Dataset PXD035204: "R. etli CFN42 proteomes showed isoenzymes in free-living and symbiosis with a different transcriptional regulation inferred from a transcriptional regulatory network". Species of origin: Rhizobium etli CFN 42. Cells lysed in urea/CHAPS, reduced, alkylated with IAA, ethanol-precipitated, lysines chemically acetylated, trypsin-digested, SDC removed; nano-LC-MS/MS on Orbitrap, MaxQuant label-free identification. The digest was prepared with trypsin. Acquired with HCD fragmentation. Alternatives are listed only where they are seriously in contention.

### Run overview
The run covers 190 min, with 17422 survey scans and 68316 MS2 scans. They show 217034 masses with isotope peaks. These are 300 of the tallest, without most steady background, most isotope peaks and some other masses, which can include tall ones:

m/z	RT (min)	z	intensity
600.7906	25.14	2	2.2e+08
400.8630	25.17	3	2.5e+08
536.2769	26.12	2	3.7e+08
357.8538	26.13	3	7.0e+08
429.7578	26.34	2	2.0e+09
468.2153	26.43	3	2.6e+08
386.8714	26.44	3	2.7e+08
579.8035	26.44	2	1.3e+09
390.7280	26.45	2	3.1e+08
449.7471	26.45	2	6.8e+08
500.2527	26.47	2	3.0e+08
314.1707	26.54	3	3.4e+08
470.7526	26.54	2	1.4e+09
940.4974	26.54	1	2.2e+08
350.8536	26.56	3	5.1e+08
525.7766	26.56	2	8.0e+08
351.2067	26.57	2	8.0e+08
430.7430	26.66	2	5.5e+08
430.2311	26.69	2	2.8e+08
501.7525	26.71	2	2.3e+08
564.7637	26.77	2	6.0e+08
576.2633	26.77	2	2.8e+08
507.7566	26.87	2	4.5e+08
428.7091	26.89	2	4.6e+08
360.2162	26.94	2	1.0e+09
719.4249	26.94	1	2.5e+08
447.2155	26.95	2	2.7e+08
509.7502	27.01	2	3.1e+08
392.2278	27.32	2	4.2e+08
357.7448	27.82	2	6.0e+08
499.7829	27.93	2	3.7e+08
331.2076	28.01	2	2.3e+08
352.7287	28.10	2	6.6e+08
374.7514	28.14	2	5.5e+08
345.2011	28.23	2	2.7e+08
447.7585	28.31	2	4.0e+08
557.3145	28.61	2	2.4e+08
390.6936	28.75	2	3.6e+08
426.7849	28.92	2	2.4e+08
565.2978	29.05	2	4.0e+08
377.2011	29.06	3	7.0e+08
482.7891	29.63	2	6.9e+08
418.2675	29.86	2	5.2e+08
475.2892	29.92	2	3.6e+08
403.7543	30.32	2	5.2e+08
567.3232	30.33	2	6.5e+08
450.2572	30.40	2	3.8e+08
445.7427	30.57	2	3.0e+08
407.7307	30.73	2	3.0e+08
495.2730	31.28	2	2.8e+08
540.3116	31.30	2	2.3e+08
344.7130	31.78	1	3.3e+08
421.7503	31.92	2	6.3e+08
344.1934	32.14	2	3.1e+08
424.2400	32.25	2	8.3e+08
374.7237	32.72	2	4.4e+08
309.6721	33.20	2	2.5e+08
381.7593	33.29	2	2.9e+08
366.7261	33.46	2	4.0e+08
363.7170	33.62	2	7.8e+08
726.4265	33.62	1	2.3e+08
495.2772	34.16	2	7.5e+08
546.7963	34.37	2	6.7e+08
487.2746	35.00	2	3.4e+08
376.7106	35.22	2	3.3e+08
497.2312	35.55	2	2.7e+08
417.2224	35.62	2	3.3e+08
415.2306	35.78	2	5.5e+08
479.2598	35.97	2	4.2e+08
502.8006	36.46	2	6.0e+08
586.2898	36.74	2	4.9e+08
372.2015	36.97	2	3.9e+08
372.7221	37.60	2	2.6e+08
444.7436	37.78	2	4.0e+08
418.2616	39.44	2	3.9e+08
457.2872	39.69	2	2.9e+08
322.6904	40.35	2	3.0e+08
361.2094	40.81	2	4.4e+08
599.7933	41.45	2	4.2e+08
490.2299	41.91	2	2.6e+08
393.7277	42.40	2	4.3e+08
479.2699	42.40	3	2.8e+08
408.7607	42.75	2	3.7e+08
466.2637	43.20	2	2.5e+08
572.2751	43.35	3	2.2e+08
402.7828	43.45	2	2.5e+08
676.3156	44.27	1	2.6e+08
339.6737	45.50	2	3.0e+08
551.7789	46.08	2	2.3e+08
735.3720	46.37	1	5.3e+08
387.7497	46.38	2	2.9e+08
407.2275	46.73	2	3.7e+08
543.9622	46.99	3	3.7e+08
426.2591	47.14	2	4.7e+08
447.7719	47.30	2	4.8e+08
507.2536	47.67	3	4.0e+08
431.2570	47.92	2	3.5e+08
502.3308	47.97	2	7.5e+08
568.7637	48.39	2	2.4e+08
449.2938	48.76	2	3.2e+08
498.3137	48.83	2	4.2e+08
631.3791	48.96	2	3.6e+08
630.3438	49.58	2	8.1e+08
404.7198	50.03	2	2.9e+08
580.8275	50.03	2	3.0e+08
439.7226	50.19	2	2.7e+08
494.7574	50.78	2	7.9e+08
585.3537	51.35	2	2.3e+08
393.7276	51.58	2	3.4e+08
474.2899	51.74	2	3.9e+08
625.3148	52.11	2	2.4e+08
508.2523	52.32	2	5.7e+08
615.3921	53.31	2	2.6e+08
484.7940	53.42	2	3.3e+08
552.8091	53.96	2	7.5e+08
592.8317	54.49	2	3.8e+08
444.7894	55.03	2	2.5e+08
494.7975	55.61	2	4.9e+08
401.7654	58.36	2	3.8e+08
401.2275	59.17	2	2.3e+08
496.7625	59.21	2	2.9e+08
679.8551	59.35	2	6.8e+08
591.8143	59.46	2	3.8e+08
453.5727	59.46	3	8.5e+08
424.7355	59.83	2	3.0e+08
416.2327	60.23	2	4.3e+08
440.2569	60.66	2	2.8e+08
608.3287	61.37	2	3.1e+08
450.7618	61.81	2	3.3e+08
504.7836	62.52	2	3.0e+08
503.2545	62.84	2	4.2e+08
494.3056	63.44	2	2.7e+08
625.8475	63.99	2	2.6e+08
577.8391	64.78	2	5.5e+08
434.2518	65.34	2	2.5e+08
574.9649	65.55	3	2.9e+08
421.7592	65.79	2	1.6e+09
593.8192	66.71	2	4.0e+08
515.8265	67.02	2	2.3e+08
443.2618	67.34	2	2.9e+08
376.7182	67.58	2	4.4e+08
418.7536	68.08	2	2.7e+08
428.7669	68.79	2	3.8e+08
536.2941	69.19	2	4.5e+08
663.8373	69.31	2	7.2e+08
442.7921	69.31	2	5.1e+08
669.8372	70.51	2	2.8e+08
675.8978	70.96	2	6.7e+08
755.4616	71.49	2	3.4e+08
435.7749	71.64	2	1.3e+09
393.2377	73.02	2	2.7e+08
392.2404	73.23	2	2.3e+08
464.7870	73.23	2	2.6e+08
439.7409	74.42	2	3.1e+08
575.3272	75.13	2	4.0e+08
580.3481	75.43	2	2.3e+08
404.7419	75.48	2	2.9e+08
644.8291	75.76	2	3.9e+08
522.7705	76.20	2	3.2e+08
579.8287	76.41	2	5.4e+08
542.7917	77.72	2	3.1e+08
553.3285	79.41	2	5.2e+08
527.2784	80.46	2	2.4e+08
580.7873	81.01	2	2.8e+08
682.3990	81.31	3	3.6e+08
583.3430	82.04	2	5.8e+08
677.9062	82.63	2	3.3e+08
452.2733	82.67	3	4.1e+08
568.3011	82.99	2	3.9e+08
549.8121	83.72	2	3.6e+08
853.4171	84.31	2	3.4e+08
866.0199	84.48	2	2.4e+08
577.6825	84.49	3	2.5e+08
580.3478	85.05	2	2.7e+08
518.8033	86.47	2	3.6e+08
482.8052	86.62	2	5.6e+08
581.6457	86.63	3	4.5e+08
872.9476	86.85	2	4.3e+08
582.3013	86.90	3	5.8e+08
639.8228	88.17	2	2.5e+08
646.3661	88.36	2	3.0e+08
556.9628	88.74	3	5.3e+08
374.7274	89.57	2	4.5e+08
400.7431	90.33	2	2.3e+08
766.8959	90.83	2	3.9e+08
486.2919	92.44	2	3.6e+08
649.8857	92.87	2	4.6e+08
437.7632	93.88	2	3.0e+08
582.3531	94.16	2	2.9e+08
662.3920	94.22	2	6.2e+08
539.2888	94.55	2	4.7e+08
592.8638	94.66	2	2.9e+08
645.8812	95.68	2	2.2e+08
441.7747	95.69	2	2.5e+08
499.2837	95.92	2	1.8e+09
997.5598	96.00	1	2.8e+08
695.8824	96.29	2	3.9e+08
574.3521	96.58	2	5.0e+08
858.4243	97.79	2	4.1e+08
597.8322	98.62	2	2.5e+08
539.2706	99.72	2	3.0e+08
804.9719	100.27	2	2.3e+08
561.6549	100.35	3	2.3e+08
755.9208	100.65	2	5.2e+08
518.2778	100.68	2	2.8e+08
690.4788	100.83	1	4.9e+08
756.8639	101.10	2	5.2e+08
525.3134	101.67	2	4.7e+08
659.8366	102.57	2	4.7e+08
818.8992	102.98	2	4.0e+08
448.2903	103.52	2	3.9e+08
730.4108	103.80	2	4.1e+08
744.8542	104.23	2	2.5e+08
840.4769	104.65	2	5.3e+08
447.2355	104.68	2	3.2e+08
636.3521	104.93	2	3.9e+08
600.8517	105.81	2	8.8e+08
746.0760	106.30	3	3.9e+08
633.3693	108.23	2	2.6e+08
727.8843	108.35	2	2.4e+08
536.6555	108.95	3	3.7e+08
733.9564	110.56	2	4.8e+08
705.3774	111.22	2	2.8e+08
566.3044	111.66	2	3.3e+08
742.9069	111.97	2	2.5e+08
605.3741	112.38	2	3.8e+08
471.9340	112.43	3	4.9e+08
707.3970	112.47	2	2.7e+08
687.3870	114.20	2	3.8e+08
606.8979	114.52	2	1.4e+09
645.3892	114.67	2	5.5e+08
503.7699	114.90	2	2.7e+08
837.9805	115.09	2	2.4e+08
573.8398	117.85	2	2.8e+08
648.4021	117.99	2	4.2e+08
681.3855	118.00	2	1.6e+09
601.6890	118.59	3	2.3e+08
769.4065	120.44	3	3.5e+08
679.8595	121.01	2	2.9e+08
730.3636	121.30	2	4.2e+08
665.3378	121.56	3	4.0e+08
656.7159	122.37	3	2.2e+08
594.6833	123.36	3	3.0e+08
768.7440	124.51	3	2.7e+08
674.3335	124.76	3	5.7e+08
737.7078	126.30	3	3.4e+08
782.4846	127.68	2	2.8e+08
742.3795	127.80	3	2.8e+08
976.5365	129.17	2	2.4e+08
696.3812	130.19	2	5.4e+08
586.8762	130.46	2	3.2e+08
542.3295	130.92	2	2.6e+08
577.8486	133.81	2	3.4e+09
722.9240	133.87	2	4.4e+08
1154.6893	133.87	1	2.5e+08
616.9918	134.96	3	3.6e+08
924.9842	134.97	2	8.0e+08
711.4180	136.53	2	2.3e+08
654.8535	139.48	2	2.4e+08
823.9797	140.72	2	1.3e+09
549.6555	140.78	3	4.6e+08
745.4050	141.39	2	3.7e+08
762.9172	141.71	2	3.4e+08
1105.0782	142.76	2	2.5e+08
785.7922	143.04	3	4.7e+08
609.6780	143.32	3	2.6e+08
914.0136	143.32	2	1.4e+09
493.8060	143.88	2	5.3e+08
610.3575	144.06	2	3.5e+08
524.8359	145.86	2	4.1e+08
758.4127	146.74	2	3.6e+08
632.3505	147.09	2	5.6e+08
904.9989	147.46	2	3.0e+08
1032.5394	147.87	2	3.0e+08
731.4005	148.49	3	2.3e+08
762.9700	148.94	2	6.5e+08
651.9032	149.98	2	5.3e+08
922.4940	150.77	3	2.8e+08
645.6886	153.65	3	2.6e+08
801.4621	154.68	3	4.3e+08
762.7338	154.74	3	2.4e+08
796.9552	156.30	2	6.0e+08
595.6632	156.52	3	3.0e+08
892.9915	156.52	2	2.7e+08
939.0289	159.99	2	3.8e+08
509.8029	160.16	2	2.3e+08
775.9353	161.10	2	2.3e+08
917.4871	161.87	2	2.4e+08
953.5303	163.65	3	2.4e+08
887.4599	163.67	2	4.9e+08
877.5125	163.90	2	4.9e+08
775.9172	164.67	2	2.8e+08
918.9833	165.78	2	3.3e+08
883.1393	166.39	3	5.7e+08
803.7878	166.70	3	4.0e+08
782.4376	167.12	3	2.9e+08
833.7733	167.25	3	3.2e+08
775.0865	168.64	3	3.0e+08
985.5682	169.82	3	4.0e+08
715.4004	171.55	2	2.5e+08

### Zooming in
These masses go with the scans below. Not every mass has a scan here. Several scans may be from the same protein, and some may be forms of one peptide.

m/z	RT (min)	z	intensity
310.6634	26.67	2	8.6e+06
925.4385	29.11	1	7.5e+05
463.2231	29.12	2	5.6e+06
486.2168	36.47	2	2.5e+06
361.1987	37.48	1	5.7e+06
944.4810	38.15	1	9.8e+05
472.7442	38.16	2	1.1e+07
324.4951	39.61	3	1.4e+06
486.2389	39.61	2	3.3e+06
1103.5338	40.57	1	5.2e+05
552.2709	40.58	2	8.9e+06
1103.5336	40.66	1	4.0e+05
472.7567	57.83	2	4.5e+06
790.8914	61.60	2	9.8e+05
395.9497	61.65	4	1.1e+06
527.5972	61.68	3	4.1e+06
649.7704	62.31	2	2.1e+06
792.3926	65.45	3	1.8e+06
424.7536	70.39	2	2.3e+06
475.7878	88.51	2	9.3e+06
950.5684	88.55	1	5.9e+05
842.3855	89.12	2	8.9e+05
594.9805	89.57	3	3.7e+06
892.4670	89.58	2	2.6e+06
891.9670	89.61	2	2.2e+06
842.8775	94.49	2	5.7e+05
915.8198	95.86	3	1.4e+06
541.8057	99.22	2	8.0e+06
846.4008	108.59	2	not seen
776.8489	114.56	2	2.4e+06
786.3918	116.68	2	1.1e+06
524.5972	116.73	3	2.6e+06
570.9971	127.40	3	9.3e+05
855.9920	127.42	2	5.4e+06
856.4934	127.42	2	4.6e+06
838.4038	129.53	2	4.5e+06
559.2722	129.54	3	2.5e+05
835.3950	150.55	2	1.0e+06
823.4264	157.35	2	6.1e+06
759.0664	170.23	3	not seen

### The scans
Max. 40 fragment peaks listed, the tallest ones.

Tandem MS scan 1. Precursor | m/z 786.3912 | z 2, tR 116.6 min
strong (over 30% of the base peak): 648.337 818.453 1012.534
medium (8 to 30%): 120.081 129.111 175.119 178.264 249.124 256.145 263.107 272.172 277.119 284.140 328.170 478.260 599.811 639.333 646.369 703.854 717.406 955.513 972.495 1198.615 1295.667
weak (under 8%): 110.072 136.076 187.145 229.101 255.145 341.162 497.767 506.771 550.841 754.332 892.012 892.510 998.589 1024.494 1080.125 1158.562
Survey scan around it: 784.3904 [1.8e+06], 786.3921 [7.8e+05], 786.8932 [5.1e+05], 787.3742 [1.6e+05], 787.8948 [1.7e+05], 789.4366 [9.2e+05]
What it could be:
* FEPWGHTAGGFIPR (very high)
Peaks accounted for:
- 110.072: imm. H
- 120.081: imm. F
- 175.119: y_1
- 249.124: a_2
- 255.145: y_2-NH3
- 256.145: int(PW-CO)
- 272.172: y_2
- 277.119: b_2
- 284.140: int(PW)
- 341.162: int(PWG)
- 478.260: y_9 2+
- 497.767: y_10-H2O 2+
- 506.771: y_10 2+
- 599.811: y_11 2+
- 639.333: y_12-H2O 2+
- 646.369: y_6
- 648.337: y_12 2+
- 703.854: y_13-H2O 2+
- 717.406: y_7
- 754.332: b_6
- 818.453: y_8
- 955.513: y_9
- 1012.534: y_10
- 1198.615: y_11
- 1295.667: y_12

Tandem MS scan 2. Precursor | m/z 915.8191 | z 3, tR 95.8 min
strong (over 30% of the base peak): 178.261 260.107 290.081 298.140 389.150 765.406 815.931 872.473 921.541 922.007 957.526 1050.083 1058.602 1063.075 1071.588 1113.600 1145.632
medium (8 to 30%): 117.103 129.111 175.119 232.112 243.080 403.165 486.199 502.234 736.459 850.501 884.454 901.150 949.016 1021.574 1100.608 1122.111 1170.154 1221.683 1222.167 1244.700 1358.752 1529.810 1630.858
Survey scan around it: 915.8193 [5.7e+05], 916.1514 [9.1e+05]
What it could be: no confident match

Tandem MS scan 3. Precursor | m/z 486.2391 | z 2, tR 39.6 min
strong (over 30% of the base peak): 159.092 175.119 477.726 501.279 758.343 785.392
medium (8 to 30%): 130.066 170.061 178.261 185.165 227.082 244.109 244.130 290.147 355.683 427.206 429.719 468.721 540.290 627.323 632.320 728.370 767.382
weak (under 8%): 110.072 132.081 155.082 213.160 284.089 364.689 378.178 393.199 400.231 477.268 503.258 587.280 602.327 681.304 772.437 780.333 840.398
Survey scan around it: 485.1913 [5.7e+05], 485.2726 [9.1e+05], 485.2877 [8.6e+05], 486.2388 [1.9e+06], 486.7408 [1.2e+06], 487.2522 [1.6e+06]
What it could be:
* WGTSLHDR (very high)
Peaks accounted for:
- 110.072: imm. H
- 159.092: imm. W
- 175.119: y_1
- 244.109: b_2
- 290.147: y_2
- 355.683: y_6-H2O 2+
- 364.689: y_6 2+
- 393.199: y_7 2+
- 427.206: y_3
- 477.726: prec-NH3 2+
- 540.290: y_4
- 627.323: y_5
- 728.370: y_6
- 767.382: y_7-H2O
- 785.392: y_7

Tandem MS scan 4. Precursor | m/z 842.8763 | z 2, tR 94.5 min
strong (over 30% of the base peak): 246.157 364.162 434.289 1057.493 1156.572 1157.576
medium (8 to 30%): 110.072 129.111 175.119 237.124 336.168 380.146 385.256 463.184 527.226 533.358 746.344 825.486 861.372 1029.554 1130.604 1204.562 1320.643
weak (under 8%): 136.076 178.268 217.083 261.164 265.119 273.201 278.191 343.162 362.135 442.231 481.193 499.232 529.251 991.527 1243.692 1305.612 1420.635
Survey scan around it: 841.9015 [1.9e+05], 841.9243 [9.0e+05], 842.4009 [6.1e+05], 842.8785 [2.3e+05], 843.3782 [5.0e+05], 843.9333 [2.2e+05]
What it could be:
* TYDTFPVN[+0.9840]GNEAEAR (very high)
Peaks accounted for:
- 136.076: imm. Y
- 175.119: y_1
- 217.083: int(DT)
- 237.124: a_2
- 246.157: y_2
- 265.119: b_2
- 362.135: b_3-H2O
- 380.146: b_3
- 463.184: b_4-H2O
- 481.193: b_4
- 529.251: y_10 2+
- 746.344: y_7
- 861.372: y_8
- 1057.493: y_10
- 1204.562: y_11
- 1305.612: y_12
- 1420.635: y_13

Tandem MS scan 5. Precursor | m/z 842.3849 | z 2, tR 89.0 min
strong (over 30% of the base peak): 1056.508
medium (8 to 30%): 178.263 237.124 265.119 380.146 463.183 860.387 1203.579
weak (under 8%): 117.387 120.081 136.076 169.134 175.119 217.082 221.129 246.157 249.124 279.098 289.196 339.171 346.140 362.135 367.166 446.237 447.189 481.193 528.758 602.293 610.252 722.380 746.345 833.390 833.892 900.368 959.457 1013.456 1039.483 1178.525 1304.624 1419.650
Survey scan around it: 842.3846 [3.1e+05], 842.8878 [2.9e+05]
Against scan 4, this peptide measures about 0.98 Da lighter. The peaks in common include scan 4's b_2, b_3, b_4, y_1, y_2 and y_7. Shifted by that mass, divided by the ion's charge: that scan's y_8 to 860.387, y_10 to 1056.508, y_10 2+ to 528.758, y_11 to 1203.579, y_12 to 1304.624.
What it could be:
* TYDTFPVNGNEAEAR (very high)
Peaks accounted for:
- 120.081: imm. F
- 136.076: imm. Y
- 175.119: y_1
- 217.082: int(DT)
- 221.129: int(TF-CO)
- 237.124: a_2
- 246.157: y_2
- 249.124: int(TF)
- 265.119: b_2
- 279.098: int(YD)
- 362.135: b_3-H2O
- 380.146: b_3
- 446.237: y_4
- 463.183: b_4-H2O
- 481.193: b_4
- 528.758: y_10 2+
- 602.293: y_11 2+
- 610.252: b_5-H2O
- 746.345: y_7
- 860.387: y_8
- 959.457: y_9
- 1039.483: y_10-NH3
- 1056.508: y_10
- 1203.579: y_11
- 1304.624: y_12
- 1419.650: y_13

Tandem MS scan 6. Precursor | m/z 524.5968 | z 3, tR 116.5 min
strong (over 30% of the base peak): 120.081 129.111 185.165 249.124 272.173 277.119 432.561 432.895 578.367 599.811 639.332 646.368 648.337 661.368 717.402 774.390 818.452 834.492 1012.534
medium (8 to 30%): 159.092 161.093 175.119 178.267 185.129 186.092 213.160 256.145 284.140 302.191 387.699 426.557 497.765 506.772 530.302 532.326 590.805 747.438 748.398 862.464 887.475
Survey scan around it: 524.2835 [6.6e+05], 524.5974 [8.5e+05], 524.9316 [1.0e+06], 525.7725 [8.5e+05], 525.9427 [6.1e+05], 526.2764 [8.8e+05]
The same neutral mass as scan 1, at another charge and at about the same time. Shared peaks include scan 1's y_2, y_6, y_7, y_8, y_10, y_10 2+, y_11 2+ and y_12 2+.
What it could be:
* FEPWGHTAGGFIPR (very high)
Peaks accounted for:
- 120.081: imm. F
- 159.092: imm. W
- 175.119: y_1
- 249.124: a_2
- 256.145: int(PW-CO)
- 272.173: y_2
- 277.119: b_2
- 284.140: int(PW)
- 432.561: y_12 3+
- 432.895: y_12 3+ isotope
- 497.765: y_10-H2O 2+
- 506.772: y_10 2+
- 532.326: y_4
- 590.805: y_11-H2O 2+
- 599.811: y_11 2+
- 639.332: y_12-H2O 2+
- 646.368: y_6
- 648.337: y_12 2+
- 717.402: y_7
- 818.452: y_8
- 1012.534: y_10

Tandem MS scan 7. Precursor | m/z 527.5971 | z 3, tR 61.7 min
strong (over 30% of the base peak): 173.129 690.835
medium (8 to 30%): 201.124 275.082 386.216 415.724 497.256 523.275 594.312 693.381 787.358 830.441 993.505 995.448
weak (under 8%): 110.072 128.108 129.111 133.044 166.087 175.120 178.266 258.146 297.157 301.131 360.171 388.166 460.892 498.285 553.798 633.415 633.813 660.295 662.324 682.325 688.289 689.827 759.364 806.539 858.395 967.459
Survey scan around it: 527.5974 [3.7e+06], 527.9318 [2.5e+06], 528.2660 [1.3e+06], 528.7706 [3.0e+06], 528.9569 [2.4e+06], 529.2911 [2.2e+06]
What it could be:
* SIGGC[+57.0215]IYHVAHPGGR (very high)
Peaks accounted for:
- 110.072: imm. H
- 133.044: imm. C(cam)
- 173.129: a_2
- 175.120: y_1
- 201.124: b_2
- 258.146: b_3
- 275.082: int(GGC[+57.0215])
- 297.157: b_4-H2O
- 301.131: int(YH)
- 386.216: y_4
- 388.166: int(IGGC[+57.0215])
- 415.724: y_8 2+
- 460.892: y_13 3+
- 497.256: y_9 2+
- 523.275: y_5
- 553.798: y_10 2+
- 594.312: y_6
- 633.813: y_11 2+
- 662.324: y_12 2+
- 682.325: y_13-NH3 2+
- 690.835: y_13 2+
- 693.381: y_7
- 830.441: y_8
- 993.505: y_9

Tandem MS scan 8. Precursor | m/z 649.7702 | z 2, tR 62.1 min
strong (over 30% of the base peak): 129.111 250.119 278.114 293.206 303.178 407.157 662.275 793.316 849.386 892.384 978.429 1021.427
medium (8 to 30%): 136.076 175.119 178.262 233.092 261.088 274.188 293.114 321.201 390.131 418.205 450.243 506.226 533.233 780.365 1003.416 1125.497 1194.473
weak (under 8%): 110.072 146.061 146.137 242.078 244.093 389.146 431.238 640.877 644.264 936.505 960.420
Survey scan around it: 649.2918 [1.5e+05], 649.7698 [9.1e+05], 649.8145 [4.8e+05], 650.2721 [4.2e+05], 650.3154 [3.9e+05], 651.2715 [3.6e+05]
What it could be:
* NYEVMEDDAGR (very high)
Peaks accounted for:
- 136.076: imm. Y
- 175.119: y_1
- 244.093: int(DAG)
- 250.119: a_2
- 261.088: b_2-NH3
- 278.114: b_2
- 293.114: int(YE)
- 303.178: y_3
- 389.146: b_3-H2O
- 390.131: b_3-NH3
- 407.157: b_3
- 418.205: y_4
- 506.226: b_4
- 533.233: y_5
- 644.264: y_6-H2O
- 662.275: y_6
- 793.316: y_7
- 892.384: y_8
- 1003.416: y_9-H2O
- 1021.427: y_9

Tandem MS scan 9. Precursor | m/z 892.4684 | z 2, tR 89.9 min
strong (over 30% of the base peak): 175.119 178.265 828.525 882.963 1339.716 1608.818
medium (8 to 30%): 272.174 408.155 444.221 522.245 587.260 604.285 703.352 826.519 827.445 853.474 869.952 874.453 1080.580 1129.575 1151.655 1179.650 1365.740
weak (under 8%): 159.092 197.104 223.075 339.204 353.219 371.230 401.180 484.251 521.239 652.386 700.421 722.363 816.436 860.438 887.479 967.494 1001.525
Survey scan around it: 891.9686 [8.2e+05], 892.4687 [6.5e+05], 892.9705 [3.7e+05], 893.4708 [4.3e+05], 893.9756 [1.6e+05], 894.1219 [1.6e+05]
What it could be:
* ETGRPIQNAIVWQDR via the M+1 peak (very high)
Peaks accounted for:
- 159.092: imm. W
- 175.119: y_1
- 339.204: int(PIQ)
- 401.180: y_3-NH3
- 444.221: b_4
- 484.251: b_9 2+
- 587.260: y_4-NH3
- 604.285: y_4
- 703.352: y_5
- 816.436: y_6
- 827.445: y_14 2+
- 882.963: prec-H2O 2+
- 887.479: y_7
- 967.494: b_9
- 1001.525: y_8
- 1080.580: b_10
- 1129.575: y_9
- 1151.655: a_11
- 1179.650: b_11
- 1339.716: y_11
- 1365.740: b_12
- 1608.818: b_14

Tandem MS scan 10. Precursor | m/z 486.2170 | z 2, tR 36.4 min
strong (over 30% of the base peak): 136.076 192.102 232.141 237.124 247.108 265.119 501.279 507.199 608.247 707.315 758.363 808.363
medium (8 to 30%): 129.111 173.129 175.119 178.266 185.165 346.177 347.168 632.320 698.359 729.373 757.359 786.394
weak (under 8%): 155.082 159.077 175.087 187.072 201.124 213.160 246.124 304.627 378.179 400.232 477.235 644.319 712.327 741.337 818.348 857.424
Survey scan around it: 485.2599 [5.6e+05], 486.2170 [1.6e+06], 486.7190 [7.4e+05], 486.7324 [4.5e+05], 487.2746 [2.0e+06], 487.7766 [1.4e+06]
What it could be:
* YTVTC[+57.0215]N[+0.9840]GR (very high)
Peaks accounted for:
- 136.076: imm. Y
- 173.129: int(TV-CO)
- 175.119: y_1
- 201.124: int(TV)
- 232.141: y_2
- 237.124: a_2
- 247.108: b_2-H2O
- 265.119: b_2
- 304.627: y_5 2+
- 346.177: b_3-H2O
- 347.168: y_3
- 507.199: y_4
- 608.247: y_5
- 707.315: y_6
- 808.363: y_7

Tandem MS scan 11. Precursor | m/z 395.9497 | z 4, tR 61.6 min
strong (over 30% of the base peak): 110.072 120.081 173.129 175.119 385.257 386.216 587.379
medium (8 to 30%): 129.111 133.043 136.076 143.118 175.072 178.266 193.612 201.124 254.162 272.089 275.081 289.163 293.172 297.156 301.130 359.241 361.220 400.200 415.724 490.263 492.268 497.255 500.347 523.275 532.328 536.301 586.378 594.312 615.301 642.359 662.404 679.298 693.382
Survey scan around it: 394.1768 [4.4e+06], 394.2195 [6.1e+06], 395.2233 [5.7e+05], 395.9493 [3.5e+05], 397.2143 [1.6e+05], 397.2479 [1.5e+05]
Same neutral mass as scan 7, at another charge and at about the same time. The peaks in common include that scan's b_2, y_1, y_4, y_5, y_6, y_7, y_8 2+ and y_9 2+.
What it could be:
* SIGGC[+57.0215]IYHVAHPGGR (very high)
Peaks accounted for:
- 110.072: imm. H
- 133.043: imm. C(cam)
- 136.076: imm. Y
- 173.129: a_2
- 175.119: y_1
- 193.612: y_4 2+
- 201.124: b_2
- 275.081: int(GGC[+57.0215])
- 289.163: y_3
- 297.156: b_4-H2O
- 301.130: int(YH)
- 386.216: y_4
- 400.200: int(YHV)
- 415.724: y_8 2+
- 497.255: y_9 2+
- 523.275: y_5
- 594.312: y_6
- 693.382: y_7

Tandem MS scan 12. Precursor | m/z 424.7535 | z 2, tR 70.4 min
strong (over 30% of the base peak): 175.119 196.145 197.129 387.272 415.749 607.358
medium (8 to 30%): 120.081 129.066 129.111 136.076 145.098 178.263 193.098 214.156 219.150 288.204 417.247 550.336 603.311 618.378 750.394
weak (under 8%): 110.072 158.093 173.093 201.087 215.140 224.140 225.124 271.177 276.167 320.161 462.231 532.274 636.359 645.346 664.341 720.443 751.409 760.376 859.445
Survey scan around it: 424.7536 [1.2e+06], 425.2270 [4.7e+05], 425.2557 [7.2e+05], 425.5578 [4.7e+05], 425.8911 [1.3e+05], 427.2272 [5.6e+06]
What it could be:
* QIGYVIR (very high)
Peaks accounted for:
- 136.076: imm. Y
- 158.093: y_1-NH3
- 175.119: y_1
- 214.156: a_2
- 224.140: b_2-H2O
- 225.124: b_2-NH3
- 271.177: a_3
- 288.204: y_2
- 320.161: int(GYV)
- 387.272: y_3
- 415.749: prec-H2O 2+
- 462.231: b_4
- 550.336: y_4
- 607.358: y_5
- 720.443: y_6

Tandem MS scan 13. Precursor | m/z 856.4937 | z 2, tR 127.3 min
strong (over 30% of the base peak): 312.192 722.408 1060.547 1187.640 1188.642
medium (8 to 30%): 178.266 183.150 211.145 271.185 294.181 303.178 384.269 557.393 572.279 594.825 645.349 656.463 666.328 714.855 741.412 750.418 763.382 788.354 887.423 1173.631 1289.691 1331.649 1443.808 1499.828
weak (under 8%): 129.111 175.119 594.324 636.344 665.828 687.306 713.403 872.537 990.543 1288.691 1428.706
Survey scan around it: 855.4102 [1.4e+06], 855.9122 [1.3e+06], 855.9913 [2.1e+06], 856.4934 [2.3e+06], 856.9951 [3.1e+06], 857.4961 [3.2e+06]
What it could be:
* VLPLTPTGTSGVSVAGVR via the M+1 peak (low)
Peaks accounted for:
- 175.119: y_1
- 594.324: y_13 2+
- 594.825: y_13 2+ isotope
- 636.344: y_14-NH3 2+
- 741.412: y_16-NH3 2+
- 1187.640: y_13
- 1188.642: y_13 isotope
- 1288.691: y_14
- 1289.691: y_14 isotope

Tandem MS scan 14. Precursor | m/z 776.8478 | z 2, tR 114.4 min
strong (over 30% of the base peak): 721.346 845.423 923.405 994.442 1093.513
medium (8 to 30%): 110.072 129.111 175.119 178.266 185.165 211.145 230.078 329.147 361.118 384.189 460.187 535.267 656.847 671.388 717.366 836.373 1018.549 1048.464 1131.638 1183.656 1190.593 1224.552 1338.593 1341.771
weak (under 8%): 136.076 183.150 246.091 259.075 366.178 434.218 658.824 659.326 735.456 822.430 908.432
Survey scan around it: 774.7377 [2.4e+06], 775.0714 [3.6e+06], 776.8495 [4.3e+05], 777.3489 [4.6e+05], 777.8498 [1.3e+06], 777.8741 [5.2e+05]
What it could be:
* VDGGMVASDWTMQR (very high)
Peaks accounted for:
- 175.119: y_1
- 230.078: int(DGG)
- 246.091: int(GGM)
- 329.147: b_4
- 361.118: int(DGGM)
- 434.218: y_3
- 460.187: b_5
- 535.267: y_4
- 721.346: y_5
- 836.373: y_6
- 923.405: y_7
- 994.442: y_8
- 1093.513: y_9
- 1224.552: y_10
- 1338.593: y_12

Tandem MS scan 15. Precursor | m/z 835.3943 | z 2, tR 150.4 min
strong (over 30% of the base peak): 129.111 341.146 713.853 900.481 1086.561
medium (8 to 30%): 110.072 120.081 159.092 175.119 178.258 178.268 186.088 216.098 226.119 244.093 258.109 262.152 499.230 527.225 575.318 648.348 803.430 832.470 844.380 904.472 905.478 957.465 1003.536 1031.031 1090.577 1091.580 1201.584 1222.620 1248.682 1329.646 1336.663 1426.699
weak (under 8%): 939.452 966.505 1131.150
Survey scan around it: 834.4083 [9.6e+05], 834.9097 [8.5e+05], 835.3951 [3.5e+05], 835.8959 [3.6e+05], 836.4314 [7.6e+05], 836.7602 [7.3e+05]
What it could be:
* NEPGADWPLDELASR (very high)
Peaks accounted for:
- 159.092: imm. W
- 175.119: y_1
- 216.098: a_2
- 226.119: int(PGA)
- 244.093: b_2
- 262.152: y_2
- 341.146: b_3
- 527.225: int(PGADW)
- 575.318: y_5
- 713.853: y_13 2+
- 803.430: y_7
- 900.481: y_8
- 1086.561: y_9
- 1201.584: y_10
- 1329.646: y_12
- 1426.699: y_13

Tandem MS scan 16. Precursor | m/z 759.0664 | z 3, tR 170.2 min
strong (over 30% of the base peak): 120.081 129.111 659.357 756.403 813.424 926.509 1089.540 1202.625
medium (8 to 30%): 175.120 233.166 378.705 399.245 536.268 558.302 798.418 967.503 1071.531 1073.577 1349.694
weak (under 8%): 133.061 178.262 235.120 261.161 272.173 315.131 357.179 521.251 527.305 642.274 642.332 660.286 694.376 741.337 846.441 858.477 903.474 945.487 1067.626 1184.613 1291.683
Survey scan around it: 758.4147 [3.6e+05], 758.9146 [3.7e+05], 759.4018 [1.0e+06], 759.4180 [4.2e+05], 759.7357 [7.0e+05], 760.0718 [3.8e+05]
What it could be:
* HPSLSYLFSGLFIGPTSQAPR (very high)
Peaks accounted for:
- 120.081: imm. F
- 175.120: y_1
- 233.166: int(LF-CO)
- 235.120: b_2
- 261.161: int(LF)
- 272.173: y_2
- 378.705: y_7 2+
- 536.268: b_10-H2O 2+
- 558.302: y_5
- 756.403: y_7
- 798.418: b_7
- 813.424: y_8
- 926.509: y_9
- 945.487: b_8
- 1071.531: b_10-H2O
- 1073.577: y_10
- 1089.540: b_10
- 1184.613: b_11-H2O
- 1202.625: b_11
- 1349.694: b_12

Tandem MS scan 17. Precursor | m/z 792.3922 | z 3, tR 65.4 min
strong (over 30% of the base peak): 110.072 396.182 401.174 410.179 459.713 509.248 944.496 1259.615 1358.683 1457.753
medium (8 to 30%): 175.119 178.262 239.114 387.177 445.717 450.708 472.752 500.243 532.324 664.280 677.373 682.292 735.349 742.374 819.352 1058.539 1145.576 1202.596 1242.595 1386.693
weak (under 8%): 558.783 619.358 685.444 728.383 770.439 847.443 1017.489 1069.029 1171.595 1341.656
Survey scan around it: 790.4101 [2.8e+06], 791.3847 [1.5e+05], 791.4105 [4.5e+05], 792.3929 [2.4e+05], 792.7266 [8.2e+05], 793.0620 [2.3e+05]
What it could be:
* HTGTGGGNHVVVGGSNPNNSPFLR (very high)
Peaks accounted for:
- 110.072: imm. H
- 175.119: y_1
- 239.114: b_2
- 401.174: b_9-H2O 2+
- 410.179: b_9 2+
- 450.708: b_10-H2O 2+
- 459.713: b_10 2+
- 472.752: y_8 2+
- 500.243: b_11-H2O 2+
- 509.248: b_11 2+
- 532.324: y_4
- 558.783: b_12 2+
- 619.358: y_5
- 664.280: b_8-H2O
- 682.292: b_8
- 819.352: b_9
- 847.443: y_7
- 944.496: y_8
- 1017.489: b_11
- 1058.539: y_9
- 1069.029: y_22 2+
- 1145.576: y_10
- 1202.596: y_11
- 1242.595: y_12-NH3
- 1259.615: y_12
- 1341.656: y_13-NH3
- 1358.683: y_13
- 1457.753: y_14

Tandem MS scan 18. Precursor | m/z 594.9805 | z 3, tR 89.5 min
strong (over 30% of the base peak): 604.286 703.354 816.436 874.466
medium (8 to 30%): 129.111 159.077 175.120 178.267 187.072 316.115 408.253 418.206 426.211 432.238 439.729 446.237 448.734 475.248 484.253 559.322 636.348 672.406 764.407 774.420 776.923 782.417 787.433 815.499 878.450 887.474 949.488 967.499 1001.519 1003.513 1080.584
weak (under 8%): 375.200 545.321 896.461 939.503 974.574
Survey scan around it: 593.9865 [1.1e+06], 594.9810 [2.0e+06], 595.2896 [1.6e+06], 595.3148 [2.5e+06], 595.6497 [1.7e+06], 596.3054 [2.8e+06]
What it could be:
* ETGRPIQNAIVWQDR (very high)
Peaks accounted for:
- 159.077: int(TG)
- 175.120: y_1
- 418.206: y_3
- 426.211: b_4-H2O
- 439.729: b_8-H2O 2+
- 448.734: b_8 2+
- 475.248: b_9-H2O 2+
- 484.253: b_9 2+
- 604.286: y_4
- 636.348: b_6-H2O
- 703.354: y_5
- 764.407: b_7-H2O
- 776.923: y_13 2+
- 782.417: b_7
- 816.436: y_6
- 878.450: b_8-H2O
- 887.474: y_7
- 896.461: b_8
- 939.503: a_9
- 949.488: b_9-H2O
- 967.499: b_9
- 1001.519: y_8
- 1080.584: b_10

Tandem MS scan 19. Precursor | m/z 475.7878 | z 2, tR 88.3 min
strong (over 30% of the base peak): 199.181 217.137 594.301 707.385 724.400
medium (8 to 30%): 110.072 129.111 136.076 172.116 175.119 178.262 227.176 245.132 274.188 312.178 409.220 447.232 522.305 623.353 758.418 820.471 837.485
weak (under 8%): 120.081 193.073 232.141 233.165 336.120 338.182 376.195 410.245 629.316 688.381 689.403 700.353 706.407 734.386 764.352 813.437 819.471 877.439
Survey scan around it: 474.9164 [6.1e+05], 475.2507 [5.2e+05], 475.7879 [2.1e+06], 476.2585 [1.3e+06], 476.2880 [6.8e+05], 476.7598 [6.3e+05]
What it could be:
* LLTTIAYR (very high)
Peaks accounted for:
- 136.076: imm. Y
- 175.119: y_1
- 199.181: a_2
- 227.176: b_2
- 312.178: y_5 2+
- 338.182: y_2
- 409.220: y_3
- 410.245: y_7-H2O 2+
- 522.305: y_4
- 623.353: y_5
- 724.400: y_6
- 819.471: y_7-H2O
- 837.485: y_7

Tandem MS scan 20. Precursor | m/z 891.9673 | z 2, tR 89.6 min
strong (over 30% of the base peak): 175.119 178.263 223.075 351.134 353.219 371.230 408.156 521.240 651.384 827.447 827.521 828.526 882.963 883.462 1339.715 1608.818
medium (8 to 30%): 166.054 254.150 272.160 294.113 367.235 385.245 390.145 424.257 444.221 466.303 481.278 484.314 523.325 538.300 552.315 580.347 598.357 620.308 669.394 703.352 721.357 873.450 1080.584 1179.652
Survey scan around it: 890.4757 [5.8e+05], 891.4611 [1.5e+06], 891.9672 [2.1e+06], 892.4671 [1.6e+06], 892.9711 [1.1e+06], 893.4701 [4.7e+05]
The same neutral mass as scan 18, in a different charge state and at about the same time. Recurring here: scan 18's b_10, y_1 and y_5.
What it could be:
* ETGRPIQNAIVWQDR (high)
Peaks accounted for:
- 175.119: y_1
- 444.221: b_4
- 703.352: y_5
- 827.447: y_14 2+
- 882.963: prec-H2O 2+
- 883.462: prec-NH3 2+
- 1080.584: b_10
- 1179.652: b_11
- 1339.715: y_11
- 1608.818: b_14

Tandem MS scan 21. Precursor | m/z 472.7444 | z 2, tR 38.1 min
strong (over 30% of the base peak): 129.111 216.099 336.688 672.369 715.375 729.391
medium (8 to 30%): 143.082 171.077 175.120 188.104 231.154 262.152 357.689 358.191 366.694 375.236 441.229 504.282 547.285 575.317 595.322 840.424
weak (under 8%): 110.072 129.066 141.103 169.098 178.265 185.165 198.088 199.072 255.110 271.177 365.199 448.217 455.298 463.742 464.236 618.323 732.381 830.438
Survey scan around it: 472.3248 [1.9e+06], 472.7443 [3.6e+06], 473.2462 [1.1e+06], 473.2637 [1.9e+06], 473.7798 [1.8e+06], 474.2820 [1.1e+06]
What it could be:
* NTGPAELSR (very high)
Peaks accounted for:
- 141.103: int(PA-CO)
- 169.098: int(PA)
- 175.120: y_1
- 188.104: a_2
- 198.088: b_2-H2O
- 199.072: b_2-NH3
- 216.099: b_2
- 255.110: b_3-H2O
- 262.152: y_2
- 336.688: y_6 2+
- 365.199: y_7 2+
- 375.236: y_3
- 463.742: prec-H2O 2+
- 464.236: prec-NH3 2+
- 504.282: y_4
- 575.317: y_5
- 672.369: y_6
- 729.391: y_7
- 830.438: y_8

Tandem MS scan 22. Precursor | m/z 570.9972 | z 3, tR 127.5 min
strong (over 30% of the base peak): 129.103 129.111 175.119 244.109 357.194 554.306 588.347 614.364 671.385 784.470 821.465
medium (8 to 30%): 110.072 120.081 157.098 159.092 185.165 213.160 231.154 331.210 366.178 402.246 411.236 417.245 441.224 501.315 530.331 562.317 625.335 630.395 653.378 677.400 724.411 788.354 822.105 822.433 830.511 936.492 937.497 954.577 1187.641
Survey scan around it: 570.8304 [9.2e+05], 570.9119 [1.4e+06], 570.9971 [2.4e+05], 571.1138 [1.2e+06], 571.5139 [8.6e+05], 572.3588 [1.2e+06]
What it could be:
* VLPLTPTGTSGVSVAGVR (high)
Peaks accounted for:
- 175.119: y_1
- 185.165: a_2
- 213.160: b_2
- 331.210: y_3
- 402.246: y_4
- 501.315: y_5
- 588.347: y_6
- 1187.641: y_13

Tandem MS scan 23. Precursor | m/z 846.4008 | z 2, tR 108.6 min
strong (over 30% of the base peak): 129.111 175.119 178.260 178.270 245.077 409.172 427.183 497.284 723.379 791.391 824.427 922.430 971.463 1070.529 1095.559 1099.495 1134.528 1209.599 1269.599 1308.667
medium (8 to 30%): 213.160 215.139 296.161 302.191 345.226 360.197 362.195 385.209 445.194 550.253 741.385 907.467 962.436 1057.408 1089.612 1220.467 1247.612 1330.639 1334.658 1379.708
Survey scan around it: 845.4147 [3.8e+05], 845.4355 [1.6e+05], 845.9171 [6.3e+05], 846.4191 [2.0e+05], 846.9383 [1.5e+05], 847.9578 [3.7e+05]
What it could be:
* EDLSIYM[+15.9949]TPEPAGPR (very high)
Peaks accounted for:
- 175.119: y_1
- 245.077: b_2
- 362.195: y_7 2+
- 427.183: b_4-H2O
- 445.194: b_4
- 497.284: y_5
- 723.379: y_7
- 824.427: y_8
- 907.467: y_9-CH4SO
- 971.463: y_9
- 1070.529: y_10-CH4SO
- 1134.528: y_10
- 1247.612: y_11

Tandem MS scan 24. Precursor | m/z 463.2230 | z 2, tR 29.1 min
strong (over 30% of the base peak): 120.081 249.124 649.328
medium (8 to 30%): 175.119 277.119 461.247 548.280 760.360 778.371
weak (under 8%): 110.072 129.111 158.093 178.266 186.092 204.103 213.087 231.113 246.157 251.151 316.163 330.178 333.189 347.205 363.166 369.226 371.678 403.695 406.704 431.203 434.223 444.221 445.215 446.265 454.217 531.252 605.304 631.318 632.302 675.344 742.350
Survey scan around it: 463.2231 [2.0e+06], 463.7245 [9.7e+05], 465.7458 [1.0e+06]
What it could be:
* FETSNTAR (very high)
Peaks accounted for:
- 120.081: imm. F
- 158.093: y_1-NH3
- 175.119: y_1
- 246.157: y_2
- 249.124: a_2
- 277.119: b_2
- 316.163: y_6-H2O 2+
- 330.178: y_3-NH3
- 347.205: y_3
- 444.221: y_4-NH3
- 454.217: prec-H2O 2+
- 461.247: y_4
- 531.252: y_5-NH3
- 548.280: y_5
- 631.318: y_6-H2O
- 632.302: y_6-NH3
- 649.328: y_6
- 760.360: y_7-H2O
- 778.371: y_7

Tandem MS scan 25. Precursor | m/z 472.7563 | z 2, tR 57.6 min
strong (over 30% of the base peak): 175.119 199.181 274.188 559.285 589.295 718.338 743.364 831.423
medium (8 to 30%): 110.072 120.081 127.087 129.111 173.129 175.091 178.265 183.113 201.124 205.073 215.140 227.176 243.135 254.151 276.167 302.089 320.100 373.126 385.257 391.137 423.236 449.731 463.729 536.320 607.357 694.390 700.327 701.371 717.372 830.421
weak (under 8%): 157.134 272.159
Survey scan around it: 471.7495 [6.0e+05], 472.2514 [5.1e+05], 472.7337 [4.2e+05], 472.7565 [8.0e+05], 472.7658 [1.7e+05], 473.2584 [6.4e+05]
What it could be:
* ILEAEDVR (very high)
Peaks accounted for:
- 175.119: y_1
- 199.181: a_2
- 215.140: int(LE-CO)
- 227.176: b_2
- 243.135: int(LE)
- 274.188: y_2
- 589.295: y_5
- 700.327: y_6-H2O
- 718.338: y_6
- 831.423: y_7

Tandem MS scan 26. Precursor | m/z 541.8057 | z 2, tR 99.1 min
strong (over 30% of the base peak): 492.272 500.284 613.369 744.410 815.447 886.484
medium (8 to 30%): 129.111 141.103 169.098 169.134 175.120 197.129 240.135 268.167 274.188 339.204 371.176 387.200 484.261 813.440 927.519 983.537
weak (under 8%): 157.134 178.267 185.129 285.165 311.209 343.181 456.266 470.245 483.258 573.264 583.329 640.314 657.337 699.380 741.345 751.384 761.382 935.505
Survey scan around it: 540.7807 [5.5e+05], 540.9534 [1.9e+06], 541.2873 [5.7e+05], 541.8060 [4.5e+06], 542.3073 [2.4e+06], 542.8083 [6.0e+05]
What it could be:
* VPAAMLPEVR (very high)
Peaks accounted for:
- 141.103: int(PA-CO)
- 169.098: int(PA)
- 169.134: a_2
- 175.120: y_1
- 197.129: b_2
- 240.135: int(PAA)
- 268.167: b_3
- 274.188: y_2
- 311.209: a_4
- 339.204: b_4
- 371.176: int(PAAM)
- 470.245: b_5
- 483.258: y_4-NH3
- 484.261: int(PAAML)
- 492.272: y_9 2+
- 500.284: y_4
- 583.329: b_6
- 613.369: y_5
- 744.410: y_6
- 815.447: y_7
- 886.484: y_8
- 983.537: y_9

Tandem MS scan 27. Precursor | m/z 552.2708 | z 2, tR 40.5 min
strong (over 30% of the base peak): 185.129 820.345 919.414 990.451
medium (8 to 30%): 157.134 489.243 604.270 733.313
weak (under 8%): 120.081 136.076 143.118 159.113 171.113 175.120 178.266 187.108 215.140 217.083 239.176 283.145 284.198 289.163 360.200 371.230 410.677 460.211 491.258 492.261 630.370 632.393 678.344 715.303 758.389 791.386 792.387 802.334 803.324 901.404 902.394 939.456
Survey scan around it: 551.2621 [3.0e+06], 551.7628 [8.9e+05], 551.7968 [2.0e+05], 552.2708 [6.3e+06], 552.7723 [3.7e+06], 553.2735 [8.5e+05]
What it could be:
* IAVSEDEANR (very high)
Peaks accounted for:
- 143.118: int(AV-CO)
- 157.134: a_2
- 159.113: int(VS-CO)
- 171.113: int(AV)
- 175.120: y_1
- 185.129: b_2
- 187.108: int(VS)
- 217.083: int(SE)
- 284.198: b_3
- 289.163: y_2
- 360.200: y_3
- 371.230: b_4
- 410.677: y_7 2+
- 460.211: y_8 2+
- 489.243: y_4
- 604.270: y_5
- 715.303: y_6-H2O
- 733.313: y_6
- 802.334: y_7-H2O
- 803.324: y_7-NH3
- 820.345: y_7
- 901.404: y_8-H2O
- 902.394: y_8-NH3
- 919.414: y_8
- 990.451: y_9

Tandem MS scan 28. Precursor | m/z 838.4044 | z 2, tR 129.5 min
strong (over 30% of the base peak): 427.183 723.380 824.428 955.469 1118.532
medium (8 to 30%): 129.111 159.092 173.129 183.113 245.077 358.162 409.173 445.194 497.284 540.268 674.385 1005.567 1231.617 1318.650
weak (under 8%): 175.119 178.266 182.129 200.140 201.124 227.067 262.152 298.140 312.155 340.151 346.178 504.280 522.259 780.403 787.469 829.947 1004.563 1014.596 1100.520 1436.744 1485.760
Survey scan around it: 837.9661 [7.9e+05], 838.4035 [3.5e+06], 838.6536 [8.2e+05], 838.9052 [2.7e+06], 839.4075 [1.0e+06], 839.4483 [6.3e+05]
Against scan 23, the neutral mass is about 15.99 Da lighter. The peaks in common include scan 23's b_2, b_4, y_1, y_5, y_7 and y_8. Shifted by that mass: that scan's y_9 to 955.469, y_10 to 1118.532, y_11 to 1231.617.
What it could be:
* EDLSIYMTPEPAGPR (very high)
Peaks accounted for:
- 173.129: int(LS-CO)
- 175.119: y_1
- 183.113: int(LS-H2O)
- 201.124: int(LS)
- 227.067: b_2-H2O
- 245.077: b_2
- 298.140: int(EPA)
- 340.151: b_3-H2O
- 358.162: b_3
- 427.183: b_4-H2O
- 445.194: b_4
- 497.284: y_5
- 540.268: b_5-H2O
- 723.380: y_7
- 824.428: y_8
- 955.469: y_9
- 1100.520: y_10-H2O
- 1118.532: y_10
- 1231.617: y_11
- 1318.650: y_12

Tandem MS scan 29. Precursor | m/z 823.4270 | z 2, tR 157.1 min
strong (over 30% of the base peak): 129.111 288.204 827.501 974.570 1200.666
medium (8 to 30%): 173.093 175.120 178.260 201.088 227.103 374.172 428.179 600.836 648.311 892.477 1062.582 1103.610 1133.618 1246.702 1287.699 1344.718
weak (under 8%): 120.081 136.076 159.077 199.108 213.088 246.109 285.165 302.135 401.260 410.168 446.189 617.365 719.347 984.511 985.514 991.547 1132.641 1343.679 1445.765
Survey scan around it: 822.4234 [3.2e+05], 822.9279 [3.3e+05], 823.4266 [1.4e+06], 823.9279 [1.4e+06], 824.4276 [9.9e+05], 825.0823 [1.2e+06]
What it could be:
* AETGSPEFPLTLDLR (very high)
Peaks accounted for:
- 120.081: imm. F
- 159.077: int(TG)
- 173.093: a_2
- 175.120: y_1
- 199.108: int(PE-CO)
- 201.088: b_2
- 227.103: int(PE)
- 246.109: int(TGS)
- 288.204: y_2
- 302.135: b_3
- 374.172: int(PEF)
- 428.179: b_5-H2O
- 446.189: b_5
- 600.836: y_10 2+
- 617.365: y_5
- 827.501: y_7
- 974.570: y_8
- 1103.610: y_9
- 1200.666: y_10
- 1287.699: y_11
- 1344.718: y_12
- 1445.765: y_13

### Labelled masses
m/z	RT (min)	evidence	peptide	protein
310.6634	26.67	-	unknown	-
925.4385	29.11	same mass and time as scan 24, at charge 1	FETSNTAR	Transglutaminase-like protein (Q2K492)
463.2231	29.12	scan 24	FETSNTAR	Transglutaminase-like protein (Q2K492)
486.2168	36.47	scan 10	YTVTC[+57.0215]N[+0.9840]GR	Transglutaminase-like protein (Q2K492)
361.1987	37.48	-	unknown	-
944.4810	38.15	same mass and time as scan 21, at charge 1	NTGPAELSR	glpKch2
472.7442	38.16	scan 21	NTGPAELSR	glpKch2
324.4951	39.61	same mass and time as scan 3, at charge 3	WGTSLHDR	Transglutaminase-like protein (Q2K492)
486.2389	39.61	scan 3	WGTSLHDR	Transglutaminase-like protein (Q2K492)
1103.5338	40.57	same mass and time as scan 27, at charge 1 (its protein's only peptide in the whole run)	IAVSEDEANR	gatC (rests on one peptide)
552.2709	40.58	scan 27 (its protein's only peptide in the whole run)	IAVSEDEANR	gatC (rests on one peptide)
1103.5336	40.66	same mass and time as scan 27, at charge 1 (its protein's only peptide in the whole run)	IAVSEDEANR	gatC (rests on one peptide)
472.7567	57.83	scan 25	ILEAEDVR	Transglutaminase-like protein (Q2K492)
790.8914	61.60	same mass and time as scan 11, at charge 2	SIGGC[+57.0215]IYHVAHPGGR	Transglutaminase-like protein (Q2K492)
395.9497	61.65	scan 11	SIGGC[+57.0215]IYHVAHPGGR	Transglutaminase-like protein (Q2K492)
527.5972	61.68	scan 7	SIGGC[+57.0215]IYHVAHPGGR	Transglutaminase-like protein (Q2K492)
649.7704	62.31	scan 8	NYEVMEDDAGR	Transglutaminase-like protein (Q2K492)
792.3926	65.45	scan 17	HTGTGGGNHVVVGGSNPNNSPFLR	Transglutaminase-like protein (Q2K492)
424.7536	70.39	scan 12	QIGYVIR	Transglutaminase-like protein (Q2K492)
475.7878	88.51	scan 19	LLTTIAYR	glpKch2
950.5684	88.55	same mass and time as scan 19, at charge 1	LLTTIAYR	glpKch2
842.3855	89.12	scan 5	TYDTFPVNGNEAEAR	Transglutaminase-like protein (Q2K492)
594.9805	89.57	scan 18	ETGRPIQNAIVWQDR	glpKch2
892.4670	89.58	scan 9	ETGRPIQNAIVWQDR via the M+1 peak	glpKch2
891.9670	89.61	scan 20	ETGRPIQNAIVWQDR	glpKch2
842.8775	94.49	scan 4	TYDTFPVN[+0.9840]GNEAEAR	Transglutaminase-like protein (Q2K492)
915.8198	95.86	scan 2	unknown	-
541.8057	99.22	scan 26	VPAAMLPEVR	glpKch2
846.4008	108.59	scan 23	EDLSIYM[+15.9949]TPEPAGPR	Transglutaminase-like protein (Q2K492)
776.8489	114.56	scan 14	VDGGMVASDWTMQR	glpKch2
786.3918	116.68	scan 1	FEPWGHTAGGFIPR	Transglutaminase-like protein (Q2K492)
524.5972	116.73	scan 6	FEPWGHTAGGFIPR	Transglutaminase-like protein (Q2K492)
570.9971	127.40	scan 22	VLPLTPTGTSGVSVAGVR	Transglutaminase-like protein (Q2K492)
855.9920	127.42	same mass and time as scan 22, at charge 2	VLPLTPTGTSGVSVAGVR	Transglutaminase-like protein (Q2K492)
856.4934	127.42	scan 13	VLPLTPTGTSGVSVAGVR via the M+1 peak (uncertain)	Transglutaminase-like protein (Q2K492), if the peptide is right
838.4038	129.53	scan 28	EDLSIYMTPEPAGPR	Transglutaminase-like protein (Q2K492)
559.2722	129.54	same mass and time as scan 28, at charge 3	EDLSIYMTPEPAGPR	Transglutaminase-like protein (Q2K492)
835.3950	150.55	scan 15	NEPGADWPLDELASR	Probable transcriptional regulator protein, AraC family (Q2K0F2)
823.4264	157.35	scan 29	AETGSPEFPLTLDLR	Transglutaminase-like protein (Q2K492)
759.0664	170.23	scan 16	HPSLSYLFSGLFIGPTSQAPR	Transglutaminase-like protein (Q2K492)

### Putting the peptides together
- Scans 1, 3, 4, 5, 6, 7, 8, 10, 11, 12, 16, 17, 22, 23, 24, 25, 28 and 29: 14 peptides of Transglutaminase-like protein (RHE_CH03589, Q2K492). These scans cover residues 112-126, 156-162, 321-328, 420-430, 712-735, 750-770, 881-888, 975-1008, 1040-1069 and 1074-1102 of its 1107 residues. Scan 13 may belong here too.
- Scans 9, 14, 18, 19, 20, 21 and 26: 5 peptides of Glycerol kinase (glpKch2, Q2K5J8). These scans cover residues 91-105, 208-217, 284-291, 368-376 and 408-421 of its 497 residues.